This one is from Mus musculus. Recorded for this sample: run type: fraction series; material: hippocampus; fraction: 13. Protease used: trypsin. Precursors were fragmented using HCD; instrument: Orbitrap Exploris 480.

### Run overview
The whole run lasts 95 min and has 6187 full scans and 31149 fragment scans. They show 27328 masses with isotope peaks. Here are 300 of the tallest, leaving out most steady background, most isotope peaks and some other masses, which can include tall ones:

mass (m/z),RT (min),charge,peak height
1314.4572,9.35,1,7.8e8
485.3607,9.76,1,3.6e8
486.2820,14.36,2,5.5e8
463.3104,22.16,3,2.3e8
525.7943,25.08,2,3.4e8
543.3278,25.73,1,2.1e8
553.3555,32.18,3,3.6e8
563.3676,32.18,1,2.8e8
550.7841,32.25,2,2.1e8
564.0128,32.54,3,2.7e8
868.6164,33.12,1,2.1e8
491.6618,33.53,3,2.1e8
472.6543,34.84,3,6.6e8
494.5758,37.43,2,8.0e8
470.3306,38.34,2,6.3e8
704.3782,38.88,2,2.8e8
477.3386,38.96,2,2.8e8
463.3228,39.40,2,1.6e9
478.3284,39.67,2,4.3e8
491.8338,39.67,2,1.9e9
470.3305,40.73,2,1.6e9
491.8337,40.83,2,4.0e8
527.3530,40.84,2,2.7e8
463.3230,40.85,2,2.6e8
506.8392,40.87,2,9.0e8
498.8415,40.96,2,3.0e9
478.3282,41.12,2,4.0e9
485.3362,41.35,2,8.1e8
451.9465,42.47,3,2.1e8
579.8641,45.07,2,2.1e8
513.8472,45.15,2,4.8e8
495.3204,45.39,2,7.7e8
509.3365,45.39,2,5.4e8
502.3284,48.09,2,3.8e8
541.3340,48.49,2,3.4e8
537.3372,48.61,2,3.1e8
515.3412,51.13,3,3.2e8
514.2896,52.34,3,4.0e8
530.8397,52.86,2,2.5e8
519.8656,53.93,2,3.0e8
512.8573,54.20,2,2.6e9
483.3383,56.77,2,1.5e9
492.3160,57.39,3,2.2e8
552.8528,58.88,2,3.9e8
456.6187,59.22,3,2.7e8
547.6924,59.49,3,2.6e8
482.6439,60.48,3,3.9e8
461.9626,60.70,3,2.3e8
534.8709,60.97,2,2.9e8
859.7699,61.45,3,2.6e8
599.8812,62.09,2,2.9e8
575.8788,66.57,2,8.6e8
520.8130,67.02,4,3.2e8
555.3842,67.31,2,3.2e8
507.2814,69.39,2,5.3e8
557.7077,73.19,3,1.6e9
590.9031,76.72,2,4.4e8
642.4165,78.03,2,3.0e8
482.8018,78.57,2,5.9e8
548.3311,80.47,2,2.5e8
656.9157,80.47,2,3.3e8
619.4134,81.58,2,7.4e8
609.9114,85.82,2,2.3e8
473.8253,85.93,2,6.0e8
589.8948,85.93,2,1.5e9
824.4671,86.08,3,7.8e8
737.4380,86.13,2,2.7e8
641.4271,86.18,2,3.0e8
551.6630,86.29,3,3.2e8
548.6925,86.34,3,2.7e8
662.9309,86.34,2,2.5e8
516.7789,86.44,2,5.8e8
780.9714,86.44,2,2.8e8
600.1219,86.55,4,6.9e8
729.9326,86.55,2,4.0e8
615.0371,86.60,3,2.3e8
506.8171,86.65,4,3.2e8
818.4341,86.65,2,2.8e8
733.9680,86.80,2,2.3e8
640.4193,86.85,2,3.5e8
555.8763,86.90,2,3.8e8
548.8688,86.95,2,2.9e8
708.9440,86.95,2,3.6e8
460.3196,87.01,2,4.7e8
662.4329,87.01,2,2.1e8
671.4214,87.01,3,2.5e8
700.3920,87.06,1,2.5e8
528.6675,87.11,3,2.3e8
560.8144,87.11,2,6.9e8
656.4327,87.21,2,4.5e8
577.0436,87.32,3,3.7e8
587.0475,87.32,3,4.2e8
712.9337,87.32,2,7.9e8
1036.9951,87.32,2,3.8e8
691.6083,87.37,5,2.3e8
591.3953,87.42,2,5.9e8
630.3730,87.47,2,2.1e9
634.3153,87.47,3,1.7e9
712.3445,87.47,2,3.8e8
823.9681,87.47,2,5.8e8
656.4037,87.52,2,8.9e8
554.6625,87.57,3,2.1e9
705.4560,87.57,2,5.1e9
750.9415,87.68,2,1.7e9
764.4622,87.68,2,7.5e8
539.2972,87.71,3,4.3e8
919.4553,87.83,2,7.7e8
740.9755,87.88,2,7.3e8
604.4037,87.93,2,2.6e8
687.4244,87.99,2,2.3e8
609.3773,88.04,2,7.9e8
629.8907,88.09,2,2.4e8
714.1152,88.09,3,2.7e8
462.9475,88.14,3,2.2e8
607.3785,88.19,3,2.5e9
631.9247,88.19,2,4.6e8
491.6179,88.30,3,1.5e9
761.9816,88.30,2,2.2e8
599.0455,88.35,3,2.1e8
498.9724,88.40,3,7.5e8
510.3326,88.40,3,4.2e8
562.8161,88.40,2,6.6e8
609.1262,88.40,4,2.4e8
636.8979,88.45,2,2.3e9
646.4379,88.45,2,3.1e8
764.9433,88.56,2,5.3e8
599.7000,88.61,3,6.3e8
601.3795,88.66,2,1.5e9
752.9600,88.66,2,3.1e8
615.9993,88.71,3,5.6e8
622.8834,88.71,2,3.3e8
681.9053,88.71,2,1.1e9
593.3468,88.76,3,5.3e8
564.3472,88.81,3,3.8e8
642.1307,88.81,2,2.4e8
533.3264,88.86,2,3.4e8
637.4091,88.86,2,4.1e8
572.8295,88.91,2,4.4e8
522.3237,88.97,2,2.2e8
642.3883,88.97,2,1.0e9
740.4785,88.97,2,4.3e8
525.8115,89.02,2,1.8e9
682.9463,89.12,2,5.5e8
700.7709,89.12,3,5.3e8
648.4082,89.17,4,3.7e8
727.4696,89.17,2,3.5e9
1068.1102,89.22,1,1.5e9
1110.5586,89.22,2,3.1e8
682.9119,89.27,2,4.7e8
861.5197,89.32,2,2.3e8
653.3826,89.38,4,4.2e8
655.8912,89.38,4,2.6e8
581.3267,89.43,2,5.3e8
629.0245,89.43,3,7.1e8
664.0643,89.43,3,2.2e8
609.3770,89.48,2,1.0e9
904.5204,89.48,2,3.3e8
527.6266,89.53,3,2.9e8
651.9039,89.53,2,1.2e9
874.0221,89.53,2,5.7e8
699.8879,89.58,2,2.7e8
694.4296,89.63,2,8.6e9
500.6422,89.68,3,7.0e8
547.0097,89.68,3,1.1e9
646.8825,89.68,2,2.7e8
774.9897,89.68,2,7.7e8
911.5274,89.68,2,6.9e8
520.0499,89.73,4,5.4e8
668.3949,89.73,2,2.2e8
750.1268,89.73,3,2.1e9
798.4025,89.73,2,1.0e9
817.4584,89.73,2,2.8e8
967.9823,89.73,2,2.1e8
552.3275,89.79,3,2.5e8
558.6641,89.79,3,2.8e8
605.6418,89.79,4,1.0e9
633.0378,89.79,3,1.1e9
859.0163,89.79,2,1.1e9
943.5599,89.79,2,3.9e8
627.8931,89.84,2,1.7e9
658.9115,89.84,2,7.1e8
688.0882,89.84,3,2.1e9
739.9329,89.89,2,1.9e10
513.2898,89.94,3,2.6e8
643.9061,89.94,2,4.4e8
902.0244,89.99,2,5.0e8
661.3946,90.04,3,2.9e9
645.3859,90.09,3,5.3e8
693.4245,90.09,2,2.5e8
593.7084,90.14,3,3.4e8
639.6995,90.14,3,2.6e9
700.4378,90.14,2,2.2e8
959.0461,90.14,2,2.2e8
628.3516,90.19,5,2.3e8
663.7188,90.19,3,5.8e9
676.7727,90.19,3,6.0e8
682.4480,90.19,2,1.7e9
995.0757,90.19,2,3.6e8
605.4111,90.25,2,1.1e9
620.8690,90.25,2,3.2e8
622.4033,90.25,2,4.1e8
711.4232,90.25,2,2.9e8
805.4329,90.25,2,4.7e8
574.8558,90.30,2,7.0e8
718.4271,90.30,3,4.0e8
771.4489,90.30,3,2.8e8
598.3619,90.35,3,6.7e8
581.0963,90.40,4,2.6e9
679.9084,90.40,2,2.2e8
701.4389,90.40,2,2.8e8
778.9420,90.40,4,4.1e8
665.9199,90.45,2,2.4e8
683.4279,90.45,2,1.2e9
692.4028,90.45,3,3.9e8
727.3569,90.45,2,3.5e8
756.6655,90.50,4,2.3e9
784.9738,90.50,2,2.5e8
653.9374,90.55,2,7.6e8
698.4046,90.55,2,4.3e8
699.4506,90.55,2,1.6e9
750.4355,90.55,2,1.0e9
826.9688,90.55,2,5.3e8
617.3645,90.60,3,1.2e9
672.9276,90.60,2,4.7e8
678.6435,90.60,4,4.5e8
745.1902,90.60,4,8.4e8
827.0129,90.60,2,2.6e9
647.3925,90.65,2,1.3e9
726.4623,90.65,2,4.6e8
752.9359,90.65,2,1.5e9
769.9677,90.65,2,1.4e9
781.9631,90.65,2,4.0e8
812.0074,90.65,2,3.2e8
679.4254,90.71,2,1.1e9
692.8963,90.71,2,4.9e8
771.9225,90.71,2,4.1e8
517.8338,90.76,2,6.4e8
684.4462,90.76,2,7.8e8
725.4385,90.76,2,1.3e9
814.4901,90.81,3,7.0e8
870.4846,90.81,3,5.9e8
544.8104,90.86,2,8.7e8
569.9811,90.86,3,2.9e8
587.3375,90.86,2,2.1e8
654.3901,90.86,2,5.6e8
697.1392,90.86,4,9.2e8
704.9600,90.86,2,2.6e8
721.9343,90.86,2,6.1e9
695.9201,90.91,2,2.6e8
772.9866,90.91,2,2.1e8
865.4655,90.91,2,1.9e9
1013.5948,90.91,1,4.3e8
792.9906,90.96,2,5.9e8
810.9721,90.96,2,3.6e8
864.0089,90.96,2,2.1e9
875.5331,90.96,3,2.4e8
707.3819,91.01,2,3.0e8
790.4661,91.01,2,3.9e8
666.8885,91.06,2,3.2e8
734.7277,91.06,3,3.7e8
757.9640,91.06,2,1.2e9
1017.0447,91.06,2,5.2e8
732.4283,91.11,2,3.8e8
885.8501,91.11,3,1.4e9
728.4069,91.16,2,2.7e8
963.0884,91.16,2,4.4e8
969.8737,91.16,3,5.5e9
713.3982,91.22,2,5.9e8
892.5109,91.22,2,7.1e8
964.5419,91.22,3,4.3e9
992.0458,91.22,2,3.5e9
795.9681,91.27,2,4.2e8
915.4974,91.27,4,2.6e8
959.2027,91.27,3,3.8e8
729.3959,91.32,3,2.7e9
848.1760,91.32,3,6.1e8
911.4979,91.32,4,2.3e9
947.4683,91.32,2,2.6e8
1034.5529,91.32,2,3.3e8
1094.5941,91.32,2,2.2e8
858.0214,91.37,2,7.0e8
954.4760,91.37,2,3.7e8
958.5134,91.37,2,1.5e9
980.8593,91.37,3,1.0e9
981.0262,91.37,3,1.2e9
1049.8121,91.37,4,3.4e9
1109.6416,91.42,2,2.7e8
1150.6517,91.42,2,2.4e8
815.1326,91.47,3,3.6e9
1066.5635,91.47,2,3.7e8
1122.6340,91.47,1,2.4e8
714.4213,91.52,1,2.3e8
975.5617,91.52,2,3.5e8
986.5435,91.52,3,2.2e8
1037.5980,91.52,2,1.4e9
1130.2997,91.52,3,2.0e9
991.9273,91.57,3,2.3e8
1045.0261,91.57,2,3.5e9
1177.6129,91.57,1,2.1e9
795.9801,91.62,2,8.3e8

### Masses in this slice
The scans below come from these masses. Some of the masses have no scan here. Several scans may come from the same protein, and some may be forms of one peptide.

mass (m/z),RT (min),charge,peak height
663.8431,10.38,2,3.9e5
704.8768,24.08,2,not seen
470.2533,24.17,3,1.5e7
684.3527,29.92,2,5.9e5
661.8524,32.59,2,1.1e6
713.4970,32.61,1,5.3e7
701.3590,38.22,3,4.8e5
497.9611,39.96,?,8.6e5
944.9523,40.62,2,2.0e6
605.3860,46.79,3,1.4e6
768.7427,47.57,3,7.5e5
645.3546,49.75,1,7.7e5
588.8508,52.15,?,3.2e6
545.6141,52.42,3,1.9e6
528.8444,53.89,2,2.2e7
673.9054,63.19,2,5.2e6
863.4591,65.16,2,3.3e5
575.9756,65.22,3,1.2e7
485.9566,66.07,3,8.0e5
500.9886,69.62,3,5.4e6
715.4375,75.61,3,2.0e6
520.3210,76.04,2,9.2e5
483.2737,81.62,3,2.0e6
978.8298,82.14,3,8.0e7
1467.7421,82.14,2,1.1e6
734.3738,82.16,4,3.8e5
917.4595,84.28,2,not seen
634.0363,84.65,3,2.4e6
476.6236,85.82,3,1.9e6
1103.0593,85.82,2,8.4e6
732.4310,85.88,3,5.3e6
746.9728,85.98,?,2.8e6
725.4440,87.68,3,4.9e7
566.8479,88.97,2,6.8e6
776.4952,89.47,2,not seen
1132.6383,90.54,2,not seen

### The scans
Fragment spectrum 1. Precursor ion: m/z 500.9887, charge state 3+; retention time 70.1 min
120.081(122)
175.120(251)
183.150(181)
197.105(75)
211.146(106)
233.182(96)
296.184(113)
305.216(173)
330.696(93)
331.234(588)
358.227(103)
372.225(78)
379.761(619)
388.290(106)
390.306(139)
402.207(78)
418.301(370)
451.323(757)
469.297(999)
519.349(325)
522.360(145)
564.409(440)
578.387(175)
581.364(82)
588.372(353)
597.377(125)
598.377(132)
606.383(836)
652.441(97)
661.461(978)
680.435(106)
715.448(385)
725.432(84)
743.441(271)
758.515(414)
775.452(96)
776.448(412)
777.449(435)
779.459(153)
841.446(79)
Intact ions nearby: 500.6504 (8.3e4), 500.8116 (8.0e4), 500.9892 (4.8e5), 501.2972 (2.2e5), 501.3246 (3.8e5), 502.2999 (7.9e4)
Annotated peaks:
y1: 451.323
y2: 564.409
y3: 661.461
y3 2+: 331.234
y4: 758.515
y4 2+: 379.761
b1: 418.301
b2: 519.349
b3: 606.383
b4: 743.441
b4 2+: 372.225
b3-H2O: 588.372
b4-H2O: 725.432
a1: 390.306
a3: 578.387
a4: 715.448
internal PL-CO: 183.150
internal PL: 211.146
intact tag: 305.216
ID: (+304.21)-ITSHPPLK(+304.21)
Posterior probability: 98%
Protein: Janus kinase and microtubule interacting protein 2 (Jakmip2, D3YXK0)

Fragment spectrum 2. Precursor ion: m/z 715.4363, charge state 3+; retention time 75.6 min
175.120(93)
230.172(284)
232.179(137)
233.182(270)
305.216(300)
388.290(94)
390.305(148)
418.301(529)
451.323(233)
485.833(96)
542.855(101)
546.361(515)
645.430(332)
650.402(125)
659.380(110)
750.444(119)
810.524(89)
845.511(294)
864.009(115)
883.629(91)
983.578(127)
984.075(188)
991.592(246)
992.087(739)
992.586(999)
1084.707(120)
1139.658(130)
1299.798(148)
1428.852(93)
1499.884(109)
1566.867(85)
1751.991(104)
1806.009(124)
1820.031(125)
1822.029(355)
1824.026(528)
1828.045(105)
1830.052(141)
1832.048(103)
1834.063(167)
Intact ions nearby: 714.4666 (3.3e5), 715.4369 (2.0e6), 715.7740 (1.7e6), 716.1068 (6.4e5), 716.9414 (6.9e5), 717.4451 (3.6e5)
Annotated peaks:
y1: 451.323
y2: 883.629
y3 2+: 485.833
y4: 1084.707
y4 2+: 542.855
y6: 1299.798
y6 2+: 650.402
y7: 1428.852
y8: 1499.884
y8 2+: 750.444
y10 2+: 864.009
b1: 418.301
b2: 546.361
b3: 645.430
b5: 845.511
a1: 390.305
intact tag: 305.216
ID: (+304.21)-LQVAESQNSK(+304.21)K(+304.21)
Posterior probability: 99%
Protein: VPS9 domain-containing protein 1 (Vps9d1, Q8C190)

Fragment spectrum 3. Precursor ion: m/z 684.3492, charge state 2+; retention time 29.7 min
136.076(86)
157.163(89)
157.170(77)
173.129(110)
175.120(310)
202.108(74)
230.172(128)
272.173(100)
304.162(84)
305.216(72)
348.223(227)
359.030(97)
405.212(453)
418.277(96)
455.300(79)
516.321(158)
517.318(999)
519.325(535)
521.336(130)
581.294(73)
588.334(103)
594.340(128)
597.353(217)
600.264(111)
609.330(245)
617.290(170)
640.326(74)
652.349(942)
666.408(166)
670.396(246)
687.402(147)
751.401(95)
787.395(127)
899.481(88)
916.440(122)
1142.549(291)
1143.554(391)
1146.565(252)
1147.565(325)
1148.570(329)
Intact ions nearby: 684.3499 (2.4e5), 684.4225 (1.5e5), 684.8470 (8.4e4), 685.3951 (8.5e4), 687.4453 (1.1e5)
Annotated peaks:
y1: 175.120
y2: 304.162
y3: 405.212
y5: 617.290
y7: 787.395
y8: 916.440
b2: 581.294
b4: 751.401
y5-NH3: 600.264
b3-CH4SO: 588.334
b4-CH4SO: 687.402
b6-CH4SO: 899.481
parent-CH4SO 2+: 652.349
intact tag: 305.216
ID: (+304.21)-M(+15.99)EAVPDTER
Posterior probability: 90%
Protein: (E3-independent) E2 ubiquitin-conjugating enzyme UBE2O (Ube2o, Q6ZPJ3)

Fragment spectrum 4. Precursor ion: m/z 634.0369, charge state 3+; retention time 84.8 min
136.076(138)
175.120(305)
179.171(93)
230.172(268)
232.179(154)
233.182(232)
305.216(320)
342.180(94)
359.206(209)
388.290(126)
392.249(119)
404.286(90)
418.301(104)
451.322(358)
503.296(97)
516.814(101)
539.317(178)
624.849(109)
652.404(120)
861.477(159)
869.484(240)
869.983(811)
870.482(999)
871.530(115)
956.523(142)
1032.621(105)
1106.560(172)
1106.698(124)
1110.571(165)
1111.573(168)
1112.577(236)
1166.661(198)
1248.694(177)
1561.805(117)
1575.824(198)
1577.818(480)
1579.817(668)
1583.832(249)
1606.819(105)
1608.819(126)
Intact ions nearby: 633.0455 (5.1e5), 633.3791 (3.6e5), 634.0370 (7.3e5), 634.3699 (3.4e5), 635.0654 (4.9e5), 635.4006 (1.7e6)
Annotated peaks:
y1: 175.120
y3: 359.206
y7: 1032.621
y7 2+: 516.814
y9: 1248.694
y9 2+: 624.849
b1: 392.249
b2: 539.317
b3: 652.404
y3-NH3: 342.180
y5-NH3: 871.530
intact tag: 305.216
ID: (+304.21)-SFLSESGPK(+304.21)PSR
Posterior probability: 99%
Protein: Sentrin-specific protease 7 (Senp7, Q8BUH8)

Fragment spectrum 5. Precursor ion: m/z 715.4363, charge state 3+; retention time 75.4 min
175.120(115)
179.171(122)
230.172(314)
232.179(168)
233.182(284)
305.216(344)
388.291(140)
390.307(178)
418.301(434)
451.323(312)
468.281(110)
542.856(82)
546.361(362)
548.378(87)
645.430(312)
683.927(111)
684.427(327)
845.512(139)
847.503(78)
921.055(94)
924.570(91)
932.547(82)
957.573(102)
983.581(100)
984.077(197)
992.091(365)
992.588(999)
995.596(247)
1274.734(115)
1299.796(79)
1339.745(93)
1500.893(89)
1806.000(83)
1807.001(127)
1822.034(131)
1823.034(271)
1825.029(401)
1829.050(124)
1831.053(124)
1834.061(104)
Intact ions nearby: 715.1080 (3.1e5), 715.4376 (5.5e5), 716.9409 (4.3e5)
The same precursor as scan 2 and at about the same time. The peaks in common include that scan's b1, b2, b3, b5, y1, y4 2+ and y6.
Annotated peaks:
y1: 451.323
y4 2+: 542.856
y6: 1299.796
b1: 418.301
b2: 546.361
b3: 645.430
b5: 845.512
b6: 932.547
b10 2+: 847.503
a1: 390.307
intact tag: 305.216
ID: (+304.21)-LQVAESQNSK(+304.21)K(+304.21)
Posterior probability: 85%
Other candidates: something unlisted [15%]
Protein: VPS9 domain-containing protein 1 (Vps9d1, Q8C190)

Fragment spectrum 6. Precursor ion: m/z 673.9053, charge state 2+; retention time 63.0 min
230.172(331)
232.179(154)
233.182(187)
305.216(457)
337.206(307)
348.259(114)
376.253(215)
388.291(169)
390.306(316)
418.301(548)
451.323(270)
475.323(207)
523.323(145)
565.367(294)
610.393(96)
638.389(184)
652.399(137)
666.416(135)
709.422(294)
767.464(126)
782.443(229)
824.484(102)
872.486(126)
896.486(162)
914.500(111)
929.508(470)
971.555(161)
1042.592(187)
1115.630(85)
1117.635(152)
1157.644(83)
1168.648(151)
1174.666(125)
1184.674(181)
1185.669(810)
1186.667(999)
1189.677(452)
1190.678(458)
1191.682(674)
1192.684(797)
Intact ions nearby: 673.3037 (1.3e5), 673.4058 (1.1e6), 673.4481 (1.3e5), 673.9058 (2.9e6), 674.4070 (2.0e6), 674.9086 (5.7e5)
Annotated peaks:
y1: 451.323
y3: 565.367
y4: 666.416
y5: 767.464
y6: 824.484
y7: 971.555
b1: 376.253
b2: 523.323
b5: 782.443
b7: 896.486
a1: 348.259
intact tag: 305.216
ID: (+304.21)-AFGTTGGK(+304.21)
Posterior probability: 99%
Protein: Isoform 2 of Hamartin (Tsc1, Q9EP53-2) (or a close relative)

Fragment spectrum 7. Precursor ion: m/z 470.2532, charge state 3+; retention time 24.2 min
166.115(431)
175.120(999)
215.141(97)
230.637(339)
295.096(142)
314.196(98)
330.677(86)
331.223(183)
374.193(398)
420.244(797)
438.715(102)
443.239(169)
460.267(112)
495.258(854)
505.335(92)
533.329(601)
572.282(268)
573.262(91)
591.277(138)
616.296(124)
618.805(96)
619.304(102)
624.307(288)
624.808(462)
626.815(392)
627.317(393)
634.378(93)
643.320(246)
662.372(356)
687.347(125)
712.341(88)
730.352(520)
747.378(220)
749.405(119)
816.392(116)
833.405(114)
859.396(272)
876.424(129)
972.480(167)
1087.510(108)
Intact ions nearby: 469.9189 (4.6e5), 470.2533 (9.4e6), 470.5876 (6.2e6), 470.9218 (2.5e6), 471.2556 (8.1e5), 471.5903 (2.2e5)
Annotated peaks:
y1: 175.120
y2: 331.223
y2 2+: 166.115
y3: 460.267
y3 2+: 230.637
y5 2+: 330.677
y6: 747.378
y6 2+: 374.193
y7: 876.424
y7 2+: 438.715
y8 2+: 495.258
b1: 420.244
b2: 533.329
b3: 662.372
b4: 749.405
y2-NH3: 314.196
y3-NH3: 443.239
y4-NH3: 572.282
y5-NH3: 643.320
y6-NH3: 730.352
y7-NH3: 859.396
y8-NH3: 972.480
a2: 505.335
a3: 634.378
ID: (+304.21)-DLESAEERR
Posterior probability: 99%
Protein: 26S proteasome non-ATPase regulatory subunit 3 (Psmd3, P14685)

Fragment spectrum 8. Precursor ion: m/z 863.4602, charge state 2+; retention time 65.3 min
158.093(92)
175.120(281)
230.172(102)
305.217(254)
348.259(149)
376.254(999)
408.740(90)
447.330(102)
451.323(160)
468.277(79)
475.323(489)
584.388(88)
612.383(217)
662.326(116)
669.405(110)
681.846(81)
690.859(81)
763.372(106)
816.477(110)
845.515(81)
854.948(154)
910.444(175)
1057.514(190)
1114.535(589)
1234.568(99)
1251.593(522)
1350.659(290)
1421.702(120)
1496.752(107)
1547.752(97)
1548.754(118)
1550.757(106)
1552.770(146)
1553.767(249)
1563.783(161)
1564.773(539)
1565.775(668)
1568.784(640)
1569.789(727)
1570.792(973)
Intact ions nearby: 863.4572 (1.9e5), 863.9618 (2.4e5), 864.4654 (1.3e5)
Annotated peaks:
y1: 175.120
y6: 662.326
y7: 763.372
y8: 910.444
y9: 1057.514
y10: 1114.535
y11: 1251.593
y12: 1350.659
b1: 376.254
b2: 475.323
b3: 612.383
b4: 669.405
b5: 816.477
y1-NH3: 158.093
y11-NH3: 1234.568
b10-NH3 2+: 681.846
a1: 348.259
a2: 447.330
a3: 584.388
parent-NH3 2+: 854.948
intact tag: 305.217
ID: (+304.21)-AVHGFFTSNNATR
Posterior probability: 99%
Protein: 26S proteasome non-ATPase regulatory subunit 3 (Psmd3, P14685)

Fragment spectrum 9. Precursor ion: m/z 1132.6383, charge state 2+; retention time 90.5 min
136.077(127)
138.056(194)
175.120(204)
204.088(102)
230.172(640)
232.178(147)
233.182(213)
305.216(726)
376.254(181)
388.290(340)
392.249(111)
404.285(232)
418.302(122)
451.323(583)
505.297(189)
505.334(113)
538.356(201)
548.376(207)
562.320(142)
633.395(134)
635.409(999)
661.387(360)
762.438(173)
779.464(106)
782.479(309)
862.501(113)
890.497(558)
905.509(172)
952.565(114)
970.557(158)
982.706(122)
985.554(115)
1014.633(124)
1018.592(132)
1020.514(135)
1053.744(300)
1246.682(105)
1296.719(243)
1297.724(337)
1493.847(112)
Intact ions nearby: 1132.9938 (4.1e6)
Annotated peaks:
y1: 451.323
y2: 538.356
y8: 1246.682
b1: 404.285
b2: 505.334
b6: 905.509
b7: 1018.592
Imm-Y: 136.077
intact tag: 305.216
ID: (+304.21)-VTSGQQIYVNNAFSK(+304.21)
Posterior probability: 90%
Protein: NACHT and WD repeat domain-containing protein 2 (Nwd2, Q6P5U7)

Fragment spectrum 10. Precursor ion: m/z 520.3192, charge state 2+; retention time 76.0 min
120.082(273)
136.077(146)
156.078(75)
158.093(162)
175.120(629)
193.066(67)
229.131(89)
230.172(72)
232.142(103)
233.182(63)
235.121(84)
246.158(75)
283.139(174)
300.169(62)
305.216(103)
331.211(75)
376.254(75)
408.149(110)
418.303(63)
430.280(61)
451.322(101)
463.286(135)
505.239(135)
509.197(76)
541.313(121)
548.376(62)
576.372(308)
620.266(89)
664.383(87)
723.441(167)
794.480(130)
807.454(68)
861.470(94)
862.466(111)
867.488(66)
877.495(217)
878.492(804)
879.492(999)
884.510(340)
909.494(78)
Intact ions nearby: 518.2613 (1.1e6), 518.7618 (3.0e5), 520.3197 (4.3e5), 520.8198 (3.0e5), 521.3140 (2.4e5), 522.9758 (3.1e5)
Annotated peaks:
y1: 175.120
y2: 246.158
y6: 664.383
b1: 376.254
b2: 463.286
b3: 576.372
b4: 723.441
b5: 794.480
y1-NH3: 158.093
y2-NH3: 229.131
y3-NH3: 300.169
a3: 548.376
Imm-F: 120.082
intact tag: 305.216
ID: (+304.21)-ASLFAAR
Posterior probability: 90%
Protein: Coiled-coil domain-containing protein 120 (Ccdc120, A2AEV7)

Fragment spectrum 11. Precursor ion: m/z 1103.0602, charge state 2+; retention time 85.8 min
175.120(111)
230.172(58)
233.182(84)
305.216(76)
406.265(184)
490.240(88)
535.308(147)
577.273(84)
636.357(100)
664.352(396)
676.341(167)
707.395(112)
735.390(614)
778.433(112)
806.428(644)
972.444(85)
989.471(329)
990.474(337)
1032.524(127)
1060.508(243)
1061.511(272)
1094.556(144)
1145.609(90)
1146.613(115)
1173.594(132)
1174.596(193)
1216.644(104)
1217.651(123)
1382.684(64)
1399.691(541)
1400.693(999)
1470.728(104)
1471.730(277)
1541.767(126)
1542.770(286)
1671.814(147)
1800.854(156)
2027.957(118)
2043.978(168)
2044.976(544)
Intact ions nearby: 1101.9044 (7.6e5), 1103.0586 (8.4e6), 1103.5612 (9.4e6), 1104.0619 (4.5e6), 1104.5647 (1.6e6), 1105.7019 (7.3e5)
Annotated peaks:
y1: 175.120
y6: 490.240
y7: 577.273
y8: 676.341
y11: 989.471
y12: 1060.508
y13: 1173.594
y15: 1399.691
y16: 1470.728
y17: 1541.767
b1: 406.265
b2: 535.308
b3: 664.352
b4: 735.390
b5: 806.428
b7: 1032.524
b8: 1145.609
b9: 1216.644
y11-NH3: 972.444
a3: 636.357
a4: 707.395
a5: 778.433
intact tag: 305.216
y11 iso1: 990.474
y12 iso1: 1061.511
b8 iso1: 1146.613
b9 iso1: 1217.651
ID: (+304.21)-TEEAAPEIAPSEVSGGGGSR
Posterior probability: 99%
Protein: Contactin-3 (Cntn3, Q07409)

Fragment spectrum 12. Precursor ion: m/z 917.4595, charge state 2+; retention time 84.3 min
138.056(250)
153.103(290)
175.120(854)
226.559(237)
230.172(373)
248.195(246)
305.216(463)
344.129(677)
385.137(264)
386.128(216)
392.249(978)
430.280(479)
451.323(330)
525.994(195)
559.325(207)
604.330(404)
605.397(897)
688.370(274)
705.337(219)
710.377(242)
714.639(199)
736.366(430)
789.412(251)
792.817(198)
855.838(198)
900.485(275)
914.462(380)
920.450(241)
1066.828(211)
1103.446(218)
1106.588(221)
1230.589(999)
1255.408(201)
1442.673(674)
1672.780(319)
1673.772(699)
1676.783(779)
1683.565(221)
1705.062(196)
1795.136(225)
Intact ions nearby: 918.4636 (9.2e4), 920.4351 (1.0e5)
Annotated peaks:
y1: 175.120
y4: 430.280
y5: 559.325
y6: 688.370
y8: 914.462
y11: 1230.589
y13: 1442.673
b1: 392.249
b3: 604.330
b5: 789.412
b6: 920.450
intact tag: 305.216
ID: (+304.21)-SPDANMPEEEGVVR
Posterior probability: 99%
Protein: CapZ-interacting protein (Rcsd1, Q3UZA1)

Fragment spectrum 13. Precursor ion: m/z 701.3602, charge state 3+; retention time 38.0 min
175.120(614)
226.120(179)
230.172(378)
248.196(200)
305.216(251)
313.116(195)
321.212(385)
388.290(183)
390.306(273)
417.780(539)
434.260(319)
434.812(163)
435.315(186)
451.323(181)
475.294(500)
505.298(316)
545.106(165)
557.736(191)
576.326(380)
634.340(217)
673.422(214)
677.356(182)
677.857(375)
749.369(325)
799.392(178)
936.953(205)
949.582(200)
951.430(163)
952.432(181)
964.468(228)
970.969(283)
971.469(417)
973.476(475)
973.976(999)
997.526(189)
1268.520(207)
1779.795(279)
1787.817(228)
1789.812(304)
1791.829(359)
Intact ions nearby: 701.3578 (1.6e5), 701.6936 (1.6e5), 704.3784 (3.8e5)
Annotated peaks:
y1: 175.120
y4 2+: 417.780
y5: 949.582
y5 2+: 475.294
y7 2+: 576.326
y9 2+: 677.356
y11 2+: 799.392
b1: 434.260
b2: 505.298
b3: 634.340
b4: 749.369
b6: 951.430
b9: 1268.520
intact tag: 305.216
b6 iso1: 952.432
ID: (+304.21)-EAEDSDSDDNIK(+304.21)R
Posterior probability: 99%
Protein: Protein IWS1 homolog (Iws1, Q8C1D8)

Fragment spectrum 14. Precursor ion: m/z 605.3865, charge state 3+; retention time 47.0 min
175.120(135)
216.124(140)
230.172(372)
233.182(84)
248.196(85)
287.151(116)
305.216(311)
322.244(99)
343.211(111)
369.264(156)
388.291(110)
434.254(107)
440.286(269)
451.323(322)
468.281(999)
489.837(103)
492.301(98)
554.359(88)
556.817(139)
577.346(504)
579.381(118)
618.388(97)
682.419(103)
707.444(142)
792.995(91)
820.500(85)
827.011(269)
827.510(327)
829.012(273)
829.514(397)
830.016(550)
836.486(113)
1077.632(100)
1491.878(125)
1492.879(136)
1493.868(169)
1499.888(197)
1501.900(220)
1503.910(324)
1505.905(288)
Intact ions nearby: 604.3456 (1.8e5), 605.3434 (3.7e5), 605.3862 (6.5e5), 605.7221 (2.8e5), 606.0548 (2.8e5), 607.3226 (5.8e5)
Annotated peaks:
y1: 451.323
y2: 579.381
y3: 707.444
y4: 836.486
y6: 1077.632
b1 2+: 369.264
b3 2+: 489.837
b4 2+: 554.359
b5 2+: 618.388
b6 2+: 682.419
intact tag: 305.216
ID: (+304.21)-K(+304.21)LQEQQK(+304.21)
Posterior probability: 98%
Protein: Tetratricopeptide repeat protein 33 (Ttc33, Q9D6K7)

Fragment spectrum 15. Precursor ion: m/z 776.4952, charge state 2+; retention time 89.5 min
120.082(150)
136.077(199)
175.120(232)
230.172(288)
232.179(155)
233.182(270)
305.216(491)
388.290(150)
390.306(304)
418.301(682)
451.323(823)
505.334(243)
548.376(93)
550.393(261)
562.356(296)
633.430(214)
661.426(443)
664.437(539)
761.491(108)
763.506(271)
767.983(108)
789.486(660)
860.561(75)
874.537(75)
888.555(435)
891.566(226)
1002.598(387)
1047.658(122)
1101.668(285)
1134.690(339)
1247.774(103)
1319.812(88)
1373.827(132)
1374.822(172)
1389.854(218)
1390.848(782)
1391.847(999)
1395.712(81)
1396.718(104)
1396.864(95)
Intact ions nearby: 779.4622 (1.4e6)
Annotated peaks:
y1: 451.323
y2: 550.393
y3: 664.437
y4: 763.506
y5: 891.566
y7: 1047.658
y8: 1134.690
b1: 418.301
b2: 505.334
b3: 562.356
b4: 661.426
b5: 789.486
b6: 888.555
b7: 1002.598
b8: 1101.668
y5-NH3: 874.537
a1: 390.306
a4: 633.430
a5: 761.491
a6: 860.561
parent-NH3 2+: 767.983
intact tag: 305.216
ID: (+304.21)-ISGVQVNVK(+304.21)
Posterior probability: 99%
Protein: Chromodomain-helicase-DNA-binding protein 2 (Chd2, E9PZM4)

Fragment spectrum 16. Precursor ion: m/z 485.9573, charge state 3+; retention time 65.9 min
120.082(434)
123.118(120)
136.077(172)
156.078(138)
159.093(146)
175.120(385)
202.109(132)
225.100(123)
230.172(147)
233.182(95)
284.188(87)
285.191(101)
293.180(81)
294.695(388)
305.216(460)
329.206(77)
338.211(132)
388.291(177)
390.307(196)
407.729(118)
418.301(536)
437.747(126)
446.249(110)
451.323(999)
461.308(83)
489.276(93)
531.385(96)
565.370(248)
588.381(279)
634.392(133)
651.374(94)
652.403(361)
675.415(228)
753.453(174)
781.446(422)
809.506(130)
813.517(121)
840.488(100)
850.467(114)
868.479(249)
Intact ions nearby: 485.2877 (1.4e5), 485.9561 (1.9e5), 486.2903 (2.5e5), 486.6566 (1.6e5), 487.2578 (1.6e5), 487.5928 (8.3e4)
Annotated peaks:
y1: 451.323
y2: 588.381
y2 2+: 294.695
y3: 675.415
y3 2+: 338.211
y5 2+: 446.249
b1: 418.301
b2: 565.370
b3: 652.403
b4: 781.446
b5: 868.479
y3-H2O 2+: 329.206
b3-H2O: 634.392
b5-H2O: 850.467
a1: 390.307
a4: 753.453
a5: 840.488
internal SH: 225.100
Imm-F: 120.082
intact tag: 305.216
ID: (+304.21)-IFSESHK(+304.21)
Posterior probability: 99%
Protein: Integrator complex subunit 13 (IntS13, Q8QZV7)

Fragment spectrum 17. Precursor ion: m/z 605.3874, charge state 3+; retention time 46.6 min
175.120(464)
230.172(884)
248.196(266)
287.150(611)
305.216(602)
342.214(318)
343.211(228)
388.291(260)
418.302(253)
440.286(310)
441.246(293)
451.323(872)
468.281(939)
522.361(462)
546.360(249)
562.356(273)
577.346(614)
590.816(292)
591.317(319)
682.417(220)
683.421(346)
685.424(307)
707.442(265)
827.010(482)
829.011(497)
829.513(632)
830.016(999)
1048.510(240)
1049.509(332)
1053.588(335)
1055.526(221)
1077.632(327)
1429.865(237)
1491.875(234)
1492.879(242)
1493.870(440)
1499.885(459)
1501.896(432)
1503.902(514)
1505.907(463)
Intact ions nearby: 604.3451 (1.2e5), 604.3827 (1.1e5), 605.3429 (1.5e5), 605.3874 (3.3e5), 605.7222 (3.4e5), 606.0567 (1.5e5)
Annotated peaks:
y1: 451.323
y3: 707.442
y7: 1077.632
b7 2+: 682.417
y2-NH3: 562.356
intact tag: 305.216
ID: (+304.21)-K(+304.21)IEGAQQK(+304.21)
Posterior probability: 25%
Other candidates: (+304.21)-K(+304.21)LEQQQK(+304.21) [15%]; (+304.21)-K(+304.21)LQEQQK(+304.21) [15%]; something unlisted [45%]
More than one sequence is compatible with the scan.

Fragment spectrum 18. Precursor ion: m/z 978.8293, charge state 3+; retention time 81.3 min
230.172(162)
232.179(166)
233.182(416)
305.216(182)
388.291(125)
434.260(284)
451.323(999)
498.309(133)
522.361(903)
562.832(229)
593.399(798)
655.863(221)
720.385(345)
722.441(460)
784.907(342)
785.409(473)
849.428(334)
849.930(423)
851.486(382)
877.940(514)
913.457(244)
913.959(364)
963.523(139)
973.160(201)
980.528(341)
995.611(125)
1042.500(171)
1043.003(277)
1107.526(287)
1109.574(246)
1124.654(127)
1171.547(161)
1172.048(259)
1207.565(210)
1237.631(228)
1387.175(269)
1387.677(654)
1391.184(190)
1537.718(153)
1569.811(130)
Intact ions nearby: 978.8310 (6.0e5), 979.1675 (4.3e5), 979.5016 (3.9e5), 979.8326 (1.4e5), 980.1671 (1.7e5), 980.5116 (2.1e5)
Annotated peaks:
y1: 451.323
y2: 522.361
y3: 593.399
y4: 722.441
y5: 851.486
y6: 980.528
y7: 1109.574
y9: 1237.631
b1: 434.260
b3: 995.611
b3 2+: 498.309
b4: 1124.654
b4 2+: 562.832
b6 2+: 655.863
b7 2+: 720.385
b8 2+: 784.907
b9 2+: 849.428
b10 2+: 877.940
b11 2+: 913.457
b13 2+: 1042.500
b15 2+: 1171.547
parent-NH3 3+: 973.160
intact tag: 305.216
b8 2+ iso1: 785.409
b9 2+ iso1: 849.930
b11 2+ iso1: 913.959
b13 2+ iso1: 1043.003
b15 2+ iso1: 1172.048
ID: (+304.21)-EK(+304.21)EEGEEEEGAEEEEAAK(+304.21)
Posterior probability: 99%
Protein: Neurofilament light polypeptide (Nefl, P08551)

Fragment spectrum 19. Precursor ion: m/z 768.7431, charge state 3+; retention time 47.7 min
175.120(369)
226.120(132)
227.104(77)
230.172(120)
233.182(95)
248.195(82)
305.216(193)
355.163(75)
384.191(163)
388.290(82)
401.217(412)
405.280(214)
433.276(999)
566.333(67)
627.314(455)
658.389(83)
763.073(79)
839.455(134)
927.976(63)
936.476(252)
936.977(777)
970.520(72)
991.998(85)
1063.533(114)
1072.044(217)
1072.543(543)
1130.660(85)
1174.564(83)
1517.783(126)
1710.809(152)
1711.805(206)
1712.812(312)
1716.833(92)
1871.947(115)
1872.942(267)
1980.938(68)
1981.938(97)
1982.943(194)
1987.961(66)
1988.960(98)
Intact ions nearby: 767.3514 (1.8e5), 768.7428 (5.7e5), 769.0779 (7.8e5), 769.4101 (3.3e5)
Annotated peaks:
y1: 175.120
y3: 401.217
y5: 627.314
y7: 1130.660
y10: 1517.783
y13: 1871.947
y13 2+: 936.476
b1: 433.276
b3: 658.389
b7: 1174.564
b9 2+: 839.455
y3-NH3: 384.191
a1: 405.280
parent-NH3 3+: 763.073
internal PQ: 226.120
internal PE: 227.104
internal PQE: 355.163
intact tag: 305.216
ID: (+304.21)-QPQEEEEAK(+304.21)PEPER
Posterior probability: 99%
Protein: Pre-mRNA-processing factor 40 homolog B (Prpf40b, Q80W14)

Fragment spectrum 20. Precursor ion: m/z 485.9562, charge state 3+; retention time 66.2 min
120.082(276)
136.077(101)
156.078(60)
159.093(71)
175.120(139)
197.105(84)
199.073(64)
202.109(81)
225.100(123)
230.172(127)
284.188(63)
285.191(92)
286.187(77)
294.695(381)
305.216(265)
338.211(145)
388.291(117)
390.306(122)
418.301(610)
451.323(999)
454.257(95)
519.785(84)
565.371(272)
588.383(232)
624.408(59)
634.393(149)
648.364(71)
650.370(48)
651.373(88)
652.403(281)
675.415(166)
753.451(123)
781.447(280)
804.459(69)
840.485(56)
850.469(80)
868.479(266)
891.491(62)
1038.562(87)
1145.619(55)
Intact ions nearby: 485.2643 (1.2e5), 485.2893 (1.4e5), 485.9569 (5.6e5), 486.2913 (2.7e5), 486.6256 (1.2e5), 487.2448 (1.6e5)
The same precursor as scan 16 and at about the same time. Shared peaks include that scan's b3, b4, b5, y1, y2, y2 2+, y3 and y3 2+.
Annotated peaks:
y1: 451.323
y2: 588.383
y2 2+: 294.695
y3: 675.415
y3 2+: 338.211
y4: 804.459
y5: 891.491
y6: 1038.562
y6 2+: 519.785
b1: 418.301
b2: 565.371
b3: 652.403
b4: 781.447
b5: 868.479
b3-H2O: 634.393
b5-H2O: 850.469
a1: 390.306
a3: 624.408
a4: 753.451
a5: 840.485
internal SH-CO: 197.105
internal SH: 225.100
Imm-F: 120.082
intact tag: 305.216
ID: (+304.21)-IFSESHK(+304.21)
Posterior probability: 99%
Protein: Integrator complex subunit 13 (IntS13, Q8QZV7)

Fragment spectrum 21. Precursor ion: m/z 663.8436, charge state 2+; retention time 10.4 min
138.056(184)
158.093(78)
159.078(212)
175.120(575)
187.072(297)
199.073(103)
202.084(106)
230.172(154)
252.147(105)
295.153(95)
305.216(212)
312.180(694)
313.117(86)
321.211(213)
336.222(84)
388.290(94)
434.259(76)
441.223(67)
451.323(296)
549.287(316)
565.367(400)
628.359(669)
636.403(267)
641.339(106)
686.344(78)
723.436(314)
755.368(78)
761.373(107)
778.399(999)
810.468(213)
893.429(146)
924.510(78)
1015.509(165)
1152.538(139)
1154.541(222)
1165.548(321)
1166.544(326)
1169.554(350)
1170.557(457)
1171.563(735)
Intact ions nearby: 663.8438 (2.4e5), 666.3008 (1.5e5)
Annotated peaks:
y1: 175.120
y2: 312.180
y3: 441.223
y5: 641.339
y6: 778.399
y7: 893.429
b1: 434.259
b2: 549.287
b3: 686.344
b6: 1015.509
y1-NH3: 158.093
y2-NH3: 295.153
y6-NH3: 761.373
b4-H2O: 755.368
intact tag: 305.216
ID: (+304.21)-EDHSLEHR
Posterior probability: 99%
Protein: Gamma-aminobutyric acid receptor-associated protein-like 2 (Gabarapl2, P60521)

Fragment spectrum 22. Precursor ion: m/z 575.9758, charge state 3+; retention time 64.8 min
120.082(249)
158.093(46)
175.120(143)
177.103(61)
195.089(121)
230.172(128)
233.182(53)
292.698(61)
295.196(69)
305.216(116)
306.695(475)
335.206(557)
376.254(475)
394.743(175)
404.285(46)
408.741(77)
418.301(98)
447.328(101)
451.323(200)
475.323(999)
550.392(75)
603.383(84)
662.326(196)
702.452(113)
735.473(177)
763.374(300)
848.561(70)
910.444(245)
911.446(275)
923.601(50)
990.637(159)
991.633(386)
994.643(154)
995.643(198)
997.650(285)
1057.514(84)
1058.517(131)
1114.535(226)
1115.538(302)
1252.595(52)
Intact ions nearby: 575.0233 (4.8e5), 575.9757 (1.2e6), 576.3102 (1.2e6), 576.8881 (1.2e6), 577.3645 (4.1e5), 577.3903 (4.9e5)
The same neutral mass as scan 8, at another charge and at about the same time. Shared peaks include that scan's b1, b2, y1, y6, y7, y8, y9 and y10.
Annotated peaks:
y1: 175.120
y6: 662.326
y7: 763.374
y8: 910.444
y9: 1057.514
y10: 1114.535
b1: 376.254
b2: 475.323
b3 2+: 306.695
b4 2+: 335.206
b5 2+: 408.741
y1-NH3: 158.093
a2: 447.328
internal HG: 195.089
Imm-F: 120.082
intact tag: 305.216
y8 iso1: 911.446
y10 iso1: 1115.538
ID: (+304.21)-AVHGFFTSNNATR
Posterior probability: 99%
Protein: 26S proteasome non-ATPase regulatory subunit 3 (Psmd3, P14685)

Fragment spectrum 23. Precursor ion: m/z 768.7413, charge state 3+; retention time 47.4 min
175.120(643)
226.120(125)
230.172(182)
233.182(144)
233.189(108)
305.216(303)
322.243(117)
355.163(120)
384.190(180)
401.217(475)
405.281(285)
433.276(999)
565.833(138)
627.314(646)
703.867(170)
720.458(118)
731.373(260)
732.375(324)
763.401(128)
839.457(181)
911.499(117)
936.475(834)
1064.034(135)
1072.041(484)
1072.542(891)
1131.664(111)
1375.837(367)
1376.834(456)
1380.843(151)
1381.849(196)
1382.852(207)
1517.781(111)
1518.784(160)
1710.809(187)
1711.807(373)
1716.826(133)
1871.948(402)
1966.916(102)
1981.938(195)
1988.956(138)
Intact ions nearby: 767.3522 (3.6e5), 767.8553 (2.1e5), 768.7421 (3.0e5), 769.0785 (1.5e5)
Same precursor as scan 19 and at about the same time. The peaks in common include that scan's b1, b9 2+, y1, y3, y5, y10, y13 and y13 2+.
Annotated peaks:
y1: 175.120
y3: 401.217
y5: 627.314
y7 2+: 565.833
y10: 1517.781
y13: 1871.948
y13 2+: 936.475
b1: 433.276
b9 2+: 839.457
y3-NH3: 384.190
a1: 405.281
internal PQ: 226.120
internal PQE: 355.163
intact tag: 305.216
y10 iso1: 1518.784
ID: (+304.21)-QPQEEEEAK(+304.21)PEPER
Posterior probability: 90%
Protein: Pre-mRNA-processing factor 40 homolog B (Prpf40b, Q80W14)

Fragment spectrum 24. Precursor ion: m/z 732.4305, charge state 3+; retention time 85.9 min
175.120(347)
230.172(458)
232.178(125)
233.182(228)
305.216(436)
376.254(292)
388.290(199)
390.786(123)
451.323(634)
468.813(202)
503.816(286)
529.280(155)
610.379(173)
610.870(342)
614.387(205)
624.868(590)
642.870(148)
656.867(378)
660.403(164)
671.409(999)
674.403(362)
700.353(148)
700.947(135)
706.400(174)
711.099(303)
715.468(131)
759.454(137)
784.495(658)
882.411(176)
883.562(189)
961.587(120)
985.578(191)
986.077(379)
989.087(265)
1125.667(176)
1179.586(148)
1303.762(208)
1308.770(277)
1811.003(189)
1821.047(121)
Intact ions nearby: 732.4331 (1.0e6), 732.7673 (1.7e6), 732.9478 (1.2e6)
Annotated peaks:
y1: 451.323
y2: 614.387
y3: 671.409
y4: 784.495
y5: 883.562
y7: 1125.667
b1: 376.254
b6 2+: 656.867
b7 2+: 706.400
parent-CH4SO 3+: 711.099
intact tag: 305.216
ID: (+304.21)-AK(+304.21)M(+15.99)DNQVLGYK(+304.21)
Posterior probability: 99%
Protein: Dematin (Dmtn, Q9WV69)

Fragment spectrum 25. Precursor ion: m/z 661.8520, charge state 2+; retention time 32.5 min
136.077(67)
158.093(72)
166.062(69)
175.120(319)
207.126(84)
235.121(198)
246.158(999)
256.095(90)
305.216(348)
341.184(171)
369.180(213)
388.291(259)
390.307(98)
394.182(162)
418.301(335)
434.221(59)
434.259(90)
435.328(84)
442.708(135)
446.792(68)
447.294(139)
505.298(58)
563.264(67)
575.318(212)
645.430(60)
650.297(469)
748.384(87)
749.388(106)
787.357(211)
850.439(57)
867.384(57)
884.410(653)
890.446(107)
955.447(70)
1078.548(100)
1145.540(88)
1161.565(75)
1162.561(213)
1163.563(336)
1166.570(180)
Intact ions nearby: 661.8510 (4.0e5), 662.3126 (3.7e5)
Annotated peaks:
y1: 175.120
y2: 246.158
y5: 575.318
b1: 434.259
b2: 505.298
b4: 748.384
y1-NH3: 158.093
intact tag: 305.216
ID: (+304.21)-EAQDTLDAR
Posterior probability: 98%
Protein: Peroxisomal ATPase PEX1 (Pex1, Q5BL07)

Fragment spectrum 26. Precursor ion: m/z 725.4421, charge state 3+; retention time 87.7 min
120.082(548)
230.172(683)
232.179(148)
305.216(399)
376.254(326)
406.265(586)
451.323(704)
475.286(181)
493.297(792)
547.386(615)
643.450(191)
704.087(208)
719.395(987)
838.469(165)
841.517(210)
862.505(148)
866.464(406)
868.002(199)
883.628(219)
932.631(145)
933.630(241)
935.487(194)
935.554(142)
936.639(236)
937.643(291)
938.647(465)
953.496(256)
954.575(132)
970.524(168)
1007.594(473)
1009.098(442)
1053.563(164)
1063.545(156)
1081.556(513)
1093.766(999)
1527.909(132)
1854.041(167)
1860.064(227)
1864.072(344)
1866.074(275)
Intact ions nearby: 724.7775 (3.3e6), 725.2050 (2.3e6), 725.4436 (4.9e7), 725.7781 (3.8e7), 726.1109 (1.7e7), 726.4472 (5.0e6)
Annotated peaks:
y1: 451.323
y2: 883.628
y4: 1093.766
y4 2+: 547.386
y9 2+: 841.517
b1: 406.265
b2: 493.297
b4: 719.395
b5: 866.464
b6: 953.496
b7: 1081.556
b10 2+: 862.505
b2-H2O: 475.286
b6-H2O: 935.487
b7-H2O: 1063.545
a5: 838.469
a7: 1053.563
internal PLK(+304.21): 643.450
Imm-F: 120.082
intact tag: 305.216
ID: (+304.21)-TSPEFSQPLK(+304.21)K(+304.21)
Posterior probability: 99%
Protein: Thioredoxin-related transmembrane protein 1 (Tmx1, Q8VBT0)

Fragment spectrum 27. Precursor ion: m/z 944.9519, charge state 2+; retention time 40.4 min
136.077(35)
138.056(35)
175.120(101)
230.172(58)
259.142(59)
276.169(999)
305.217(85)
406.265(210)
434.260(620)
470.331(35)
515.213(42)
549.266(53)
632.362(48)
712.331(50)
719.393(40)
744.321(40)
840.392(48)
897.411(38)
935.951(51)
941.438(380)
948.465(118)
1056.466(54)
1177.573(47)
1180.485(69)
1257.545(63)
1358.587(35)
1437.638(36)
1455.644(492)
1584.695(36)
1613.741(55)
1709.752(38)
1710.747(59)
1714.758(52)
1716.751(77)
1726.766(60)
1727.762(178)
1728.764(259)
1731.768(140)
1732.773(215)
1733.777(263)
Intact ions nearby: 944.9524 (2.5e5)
Annotated peaks:
y1: 175.120
y2: 276.169
y5: 549.266
y6: 712.331
y7: 840.392
y8: 941.438
y9: 1056.466
y11: 1257.545
y12: 1358.587
y13: 1455.644
b1: 434.260
b3: 632.362
b4: 719.393
b6: 948.465
b8: 1177.573
b12: 1613.741
y2-NH3: 259.142
y13-H2O: 1437.638
a1: 406.265
parent-H2O 2+: 935.951
internal PTSND: 515.213
Imm-Y: 136.077
intact tag: 305.217
ID: (+304.21)-EPTSNDTQYSADTR
Posterior probability: 99%
Protein: Phosphatidylinositol 4-phosphate 5-kinase type-1 alpha (Pip5k1a, P70182)

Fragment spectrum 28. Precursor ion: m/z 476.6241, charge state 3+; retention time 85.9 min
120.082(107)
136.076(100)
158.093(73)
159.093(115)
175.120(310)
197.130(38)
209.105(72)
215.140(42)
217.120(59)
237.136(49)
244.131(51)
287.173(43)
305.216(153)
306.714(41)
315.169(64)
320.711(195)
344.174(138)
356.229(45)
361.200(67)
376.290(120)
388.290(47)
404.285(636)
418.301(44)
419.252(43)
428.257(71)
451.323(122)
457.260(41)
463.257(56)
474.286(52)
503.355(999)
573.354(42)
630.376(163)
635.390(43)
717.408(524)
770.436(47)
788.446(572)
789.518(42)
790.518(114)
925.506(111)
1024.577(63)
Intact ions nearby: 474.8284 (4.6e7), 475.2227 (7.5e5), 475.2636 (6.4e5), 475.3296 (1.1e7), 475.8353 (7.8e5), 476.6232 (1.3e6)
Annotated peaks:
y1: 175.120
y2: 361.200
y3: 474.286
y4: 573.354
y5: 630.376
y6: 717.408
y7: 788.446
y8: 925.506
y8 2+: 463.257
y9: 1024.577
b1: 404.285
b2: 503.355
b3 2+: 320.711
b4 2+: 356.229
b6 2+: 428.257
y1-NH3: 158.093
y2-NH3: 344.174
y3-NH3: 457.260
y7-H2O: 770.436
b6-H2O 2+: 419.252
a1: 376.290
internal HA: 209.105
internal VH: 237.136
internal SGV: 244.131
internal ASGV: 315.169
Imm-W: 159.093
intact tag: 305.216
ID: (+304.21)-VVHASGVIWR
Posterior probability: 99%
Protein: NACHT and WD repeat domain-containing protein 2 (Nwd2, Q6P5U7)

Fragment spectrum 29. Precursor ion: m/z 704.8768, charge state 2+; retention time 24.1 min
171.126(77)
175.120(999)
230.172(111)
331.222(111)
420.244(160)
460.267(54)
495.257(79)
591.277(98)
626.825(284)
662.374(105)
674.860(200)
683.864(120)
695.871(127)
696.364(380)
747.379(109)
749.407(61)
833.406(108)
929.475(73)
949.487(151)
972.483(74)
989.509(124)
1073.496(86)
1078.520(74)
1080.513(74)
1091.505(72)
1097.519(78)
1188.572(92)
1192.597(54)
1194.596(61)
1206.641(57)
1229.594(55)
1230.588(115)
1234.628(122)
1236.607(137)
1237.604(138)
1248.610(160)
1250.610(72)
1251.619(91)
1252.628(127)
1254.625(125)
Same neutral mass as scan 7, at another charge and at about the same time. Shared peaks include scan 7's b1, b3, b4, y1, y2, y3, y6 and y8 2+.
Annotated peaks:
y1: 175.120
y2: 331.222
y3: 460.267
y6: 747.379
y8: 989.509
y8 2+: 495.257
b1: 420.244
b3: 662.374
b4: 749.407
b6: 949.487
b7: 1078.520
b8: 1234.628
y8-NH3: 972.483
a8: 1206.641
parent-H2O 2+: 695.871
parent-NH3 2+: 696.364
ID: (+304.21)-DLESAEERR
Posterior probability: 98%
Protein: 26S proteasome non-ATPase regulatory subunit 3 (Psmd3, P14685)

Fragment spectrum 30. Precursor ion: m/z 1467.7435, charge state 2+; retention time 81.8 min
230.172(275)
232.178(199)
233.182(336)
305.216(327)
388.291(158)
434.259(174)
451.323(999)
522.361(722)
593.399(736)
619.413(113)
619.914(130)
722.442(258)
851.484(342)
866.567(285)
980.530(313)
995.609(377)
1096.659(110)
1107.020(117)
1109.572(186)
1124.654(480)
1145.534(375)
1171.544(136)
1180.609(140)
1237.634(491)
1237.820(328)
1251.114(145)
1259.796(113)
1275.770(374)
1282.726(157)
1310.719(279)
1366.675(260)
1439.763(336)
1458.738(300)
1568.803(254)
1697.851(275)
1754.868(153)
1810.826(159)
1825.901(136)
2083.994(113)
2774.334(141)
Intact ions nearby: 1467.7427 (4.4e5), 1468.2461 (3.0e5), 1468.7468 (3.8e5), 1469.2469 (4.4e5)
Same neutral mass as scan 18, in a different charge state and at about the same time. The peaks in common include scan 18's y1, y2, y3, y4, y5, y6, y7 and y9.
Annotated peaks:
y1: 451.323
y2: 522.361
y3: 593.399
y4: 722.442
y5: 851.484
y6: 980.530
y7: 1109.572
y8: 1180.609
y9: 1237.634
y10: 1366.675
y14: 1810.826
y17 2+: 1251.114
b1: 434.259
b2: 866.567
b3: 995.609
b4: 1124.654
b6: 1310.719
b7: 1439.763
b8: 1568.803
b9: 1697.851
b10: 1754.868
b11: 1825.901
b13: 2083.994
b14 2+: 1107.020
b15 2+: 1171.544
a4: 1096.659
a6: 1282.726
parent-H2O 2+: 1458.738
intact tag: 305.216
ID: (+304.21)-EK(+304.21)EEGEEEEGAEEEEAAK(+304.21)
Posterior probability: 99%
Protein: Neurofilament light polypeptide (Nefl, P08551)

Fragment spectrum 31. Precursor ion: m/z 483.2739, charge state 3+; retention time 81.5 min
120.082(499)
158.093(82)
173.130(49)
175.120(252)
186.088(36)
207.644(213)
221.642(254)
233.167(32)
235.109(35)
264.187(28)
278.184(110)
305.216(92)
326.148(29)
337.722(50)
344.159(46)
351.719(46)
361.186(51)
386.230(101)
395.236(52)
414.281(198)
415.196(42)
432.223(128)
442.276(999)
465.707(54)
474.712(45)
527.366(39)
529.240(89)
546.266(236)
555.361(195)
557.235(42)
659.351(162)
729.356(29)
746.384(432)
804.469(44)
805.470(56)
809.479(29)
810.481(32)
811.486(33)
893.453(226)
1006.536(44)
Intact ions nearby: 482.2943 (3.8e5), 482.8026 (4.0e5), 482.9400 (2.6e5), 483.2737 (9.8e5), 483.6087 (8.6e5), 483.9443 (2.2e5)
Annotated peaks:
y1: 175.120
y3: 361.186
y4: 432.223
y5: 546.266
y6: 659.351
y7: 746.384
y8: 893.453
y9: 1006.536
b1: 442.276
b1 2+: 221.642
b2: 555.361
b2 2+: 278.184
b3 2+: 351.719
b4 2+: 395.236
y1-NH3: 158.093
y3-NH3: 344.159
y4-NH3: 415.196
y5-NH3: 529.240
y7-NH3: 729.356
b4-H2O 2+: 386.230
a1: 414.281
a2: 527.366
internal NA: 186.088
internal FS: 235.109
Imm-F: 120.082
intact tag: 305.216
ID: (+304.21)-HLFSLNAGER
Posterior probability: 99%
Protein: Jouberin (Ahi1, Q8K3E5)

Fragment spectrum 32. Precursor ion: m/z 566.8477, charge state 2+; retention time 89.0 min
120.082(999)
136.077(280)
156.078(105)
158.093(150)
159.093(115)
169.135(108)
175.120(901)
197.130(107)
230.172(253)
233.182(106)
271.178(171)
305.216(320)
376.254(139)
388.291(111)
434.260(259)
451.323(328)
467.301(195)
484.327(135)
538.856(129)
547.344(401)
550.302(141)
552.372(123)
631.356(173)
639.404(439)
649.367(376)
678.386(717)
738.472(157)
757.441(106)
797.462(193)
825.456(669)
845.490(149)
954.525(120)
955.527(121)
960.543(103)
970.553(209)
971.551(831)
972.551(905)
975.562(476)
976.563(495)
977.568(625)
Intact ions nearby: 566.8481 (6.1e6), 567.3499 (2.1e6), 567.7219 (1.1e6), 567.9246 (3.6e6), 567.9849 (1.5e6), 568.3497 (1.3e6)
Annotated peaks:
y1: 175.120
y4: 484.327
y6: 757.441
b1: 376.254
b3: 649.367
b5: 845.490
y1-NH3: 158.093
y2-NH3: 271.178
y4-NH3: 467.301
b3-H2O: 631.356
Imm-W: 159.093
intact tag: 305.216
ID: (+304.21)-AWSPVLR
Posterior probability: 90%
Protein: Translation initiation factor eIF2B subunit epsilon (Eif2b5, Q8CHW4)

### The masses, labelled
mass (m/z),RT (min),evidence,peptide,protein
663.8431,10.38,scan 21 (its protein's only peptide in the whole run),(+304.21)-EDHSLEHR,Gabarapl2 (rests on one peptide)
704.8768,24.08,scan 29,(+304.21)-DLESAEERR,Psmd3
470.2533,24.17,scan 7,(+304.21)-DLESAEERR,Psmd3
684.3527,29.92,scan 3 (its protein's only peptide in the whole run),(+304.21)-M(+15.99)EAVPDTER,Ube2o (rests on one peptide)
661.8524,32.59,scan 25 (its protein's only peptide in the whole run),(+304.21)-EAQDTLDAR,Pex1 (rests on one peptide)
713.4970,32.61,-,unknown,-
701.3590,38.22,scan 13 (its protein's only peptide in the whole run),(+304.21)-EAEDSDSDDNIK(+304.21)R,Iws1 (rests on one peptide)
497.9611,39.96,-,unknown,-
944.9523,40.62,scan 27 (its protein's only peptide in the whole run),(+304.21)-EPTSNDTQYSADTR,Pip5k1a (rests on one peptide)
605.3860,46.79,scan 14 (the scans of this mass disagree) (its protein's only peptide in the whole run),(+304.21)-K(+304.21)LQEQQK(+304.21),Ttc33 (rests on one peptide)
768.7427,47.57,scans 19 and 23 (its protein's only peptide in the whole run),(+304.21)-QPQEEEEAK(+304.21)PEPER,Prpf40b (rests on one peptide)
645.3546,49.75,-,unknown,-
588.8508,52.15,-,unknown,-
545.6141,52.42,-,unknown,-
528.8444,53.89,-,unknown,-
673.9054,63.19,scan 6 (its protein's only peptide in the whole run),(+304.21)-AFGTTGGK(+304.21),Tsc1 (or a close relative) (rests on one peptide)
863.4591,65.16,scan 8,(+304.21)-AVHGFFTSNNATR,Psmd3
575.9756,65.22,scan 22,(+304.21)-AVHGFFTSNNATR,Psmd3
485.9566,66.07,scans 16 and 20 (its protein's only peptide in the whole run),(+304.21)-IFSESHK(+304.21),IntS13 (rests on one peptide)
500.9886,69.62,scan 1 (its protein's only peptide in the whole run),(+304.21)-ITSHPPLK(+304.21),Jakmip2 (rests on one peptide)
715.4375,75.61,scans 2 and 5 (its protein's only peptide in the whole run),(+304.21)-LQVAESQNSK(+304.21)K(+304.21),Vps9d1 (rests on one peptide)
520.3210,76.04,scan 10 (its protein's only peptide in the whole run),(+304.21)-ASLFAAR,Ccdc120 (rests on one peptide)
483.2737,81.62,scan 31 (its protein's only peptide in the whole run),(+304.21)-HLFSLNAGER,Ahi1 (rests on one peptide)
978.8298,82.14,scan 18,(+304.21)-EK(+304.21)EEGEEEEGAEEEEAAK(+304.21),Nefl
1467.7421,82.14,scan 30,(+304.21)-EK(+304.21)EEGEEEEGAEEEEAAK(+304.21),Nefl
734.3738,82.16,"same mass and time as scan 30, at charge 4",(+304.21)-EK(+304.21)EEGEEEEGAEEEEAAK(+304.21),Nefl
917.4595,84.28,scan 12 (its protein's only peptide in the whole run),(+304.21)-SPDANMPEEEGVVR,Rcsd1 (rests on one peptide)
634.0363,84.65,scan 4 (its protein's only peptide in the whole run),(+304.21)-SFLSESGPK(+304.21)PSR,Senp7 (rests on one peptide)
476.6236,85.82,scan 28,(+304.21)-VVHASGVIWR,Nwd2
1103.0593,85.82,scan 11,(+304.21)-TEEAAPEIAPSEVSGGGGSR,Cntn3
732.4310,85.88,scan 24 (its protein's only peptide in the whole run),(+304.21)-AK(+304.21)M(+15.99)DNQVLGYK(+304.21),Dmtn (rests on one peptide)
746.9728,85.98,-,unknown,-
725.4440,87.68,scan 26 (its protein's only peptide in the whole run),(+304.21)-TSPEFSQPLK(+304.21)K(+304.21),Tmx1 (rests on one peptide)
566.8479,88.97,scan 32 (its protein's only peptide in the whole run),(+304.21)-AWSPVLR,Eif2b5 (rests on one peptide)
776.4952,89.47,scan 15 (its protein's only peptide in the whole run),(+304.21)-ISGVQVNVK(+304.21),Chd2 (rests on one peptide)
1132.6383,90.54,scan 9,(+304.21)-VTSGQQIYVNNAFSK(+304.21),Nwd2

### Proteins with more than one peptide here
- Scans 7, 8, 22 and 29: 2 peptides of 26S proteasome non-ATPase regulatory subunit 3 (Psmd3, P14685). These scans cover residues 112-124 and 500-508 of its 530 residues.
- Scans 9 and 28: 2 peptides of NACHT and WD repeat domain-containing protein 2 (Nwd2, Q6P5U7). These scans cover residues 592-606 and 1560-1569 of its 1742 residues.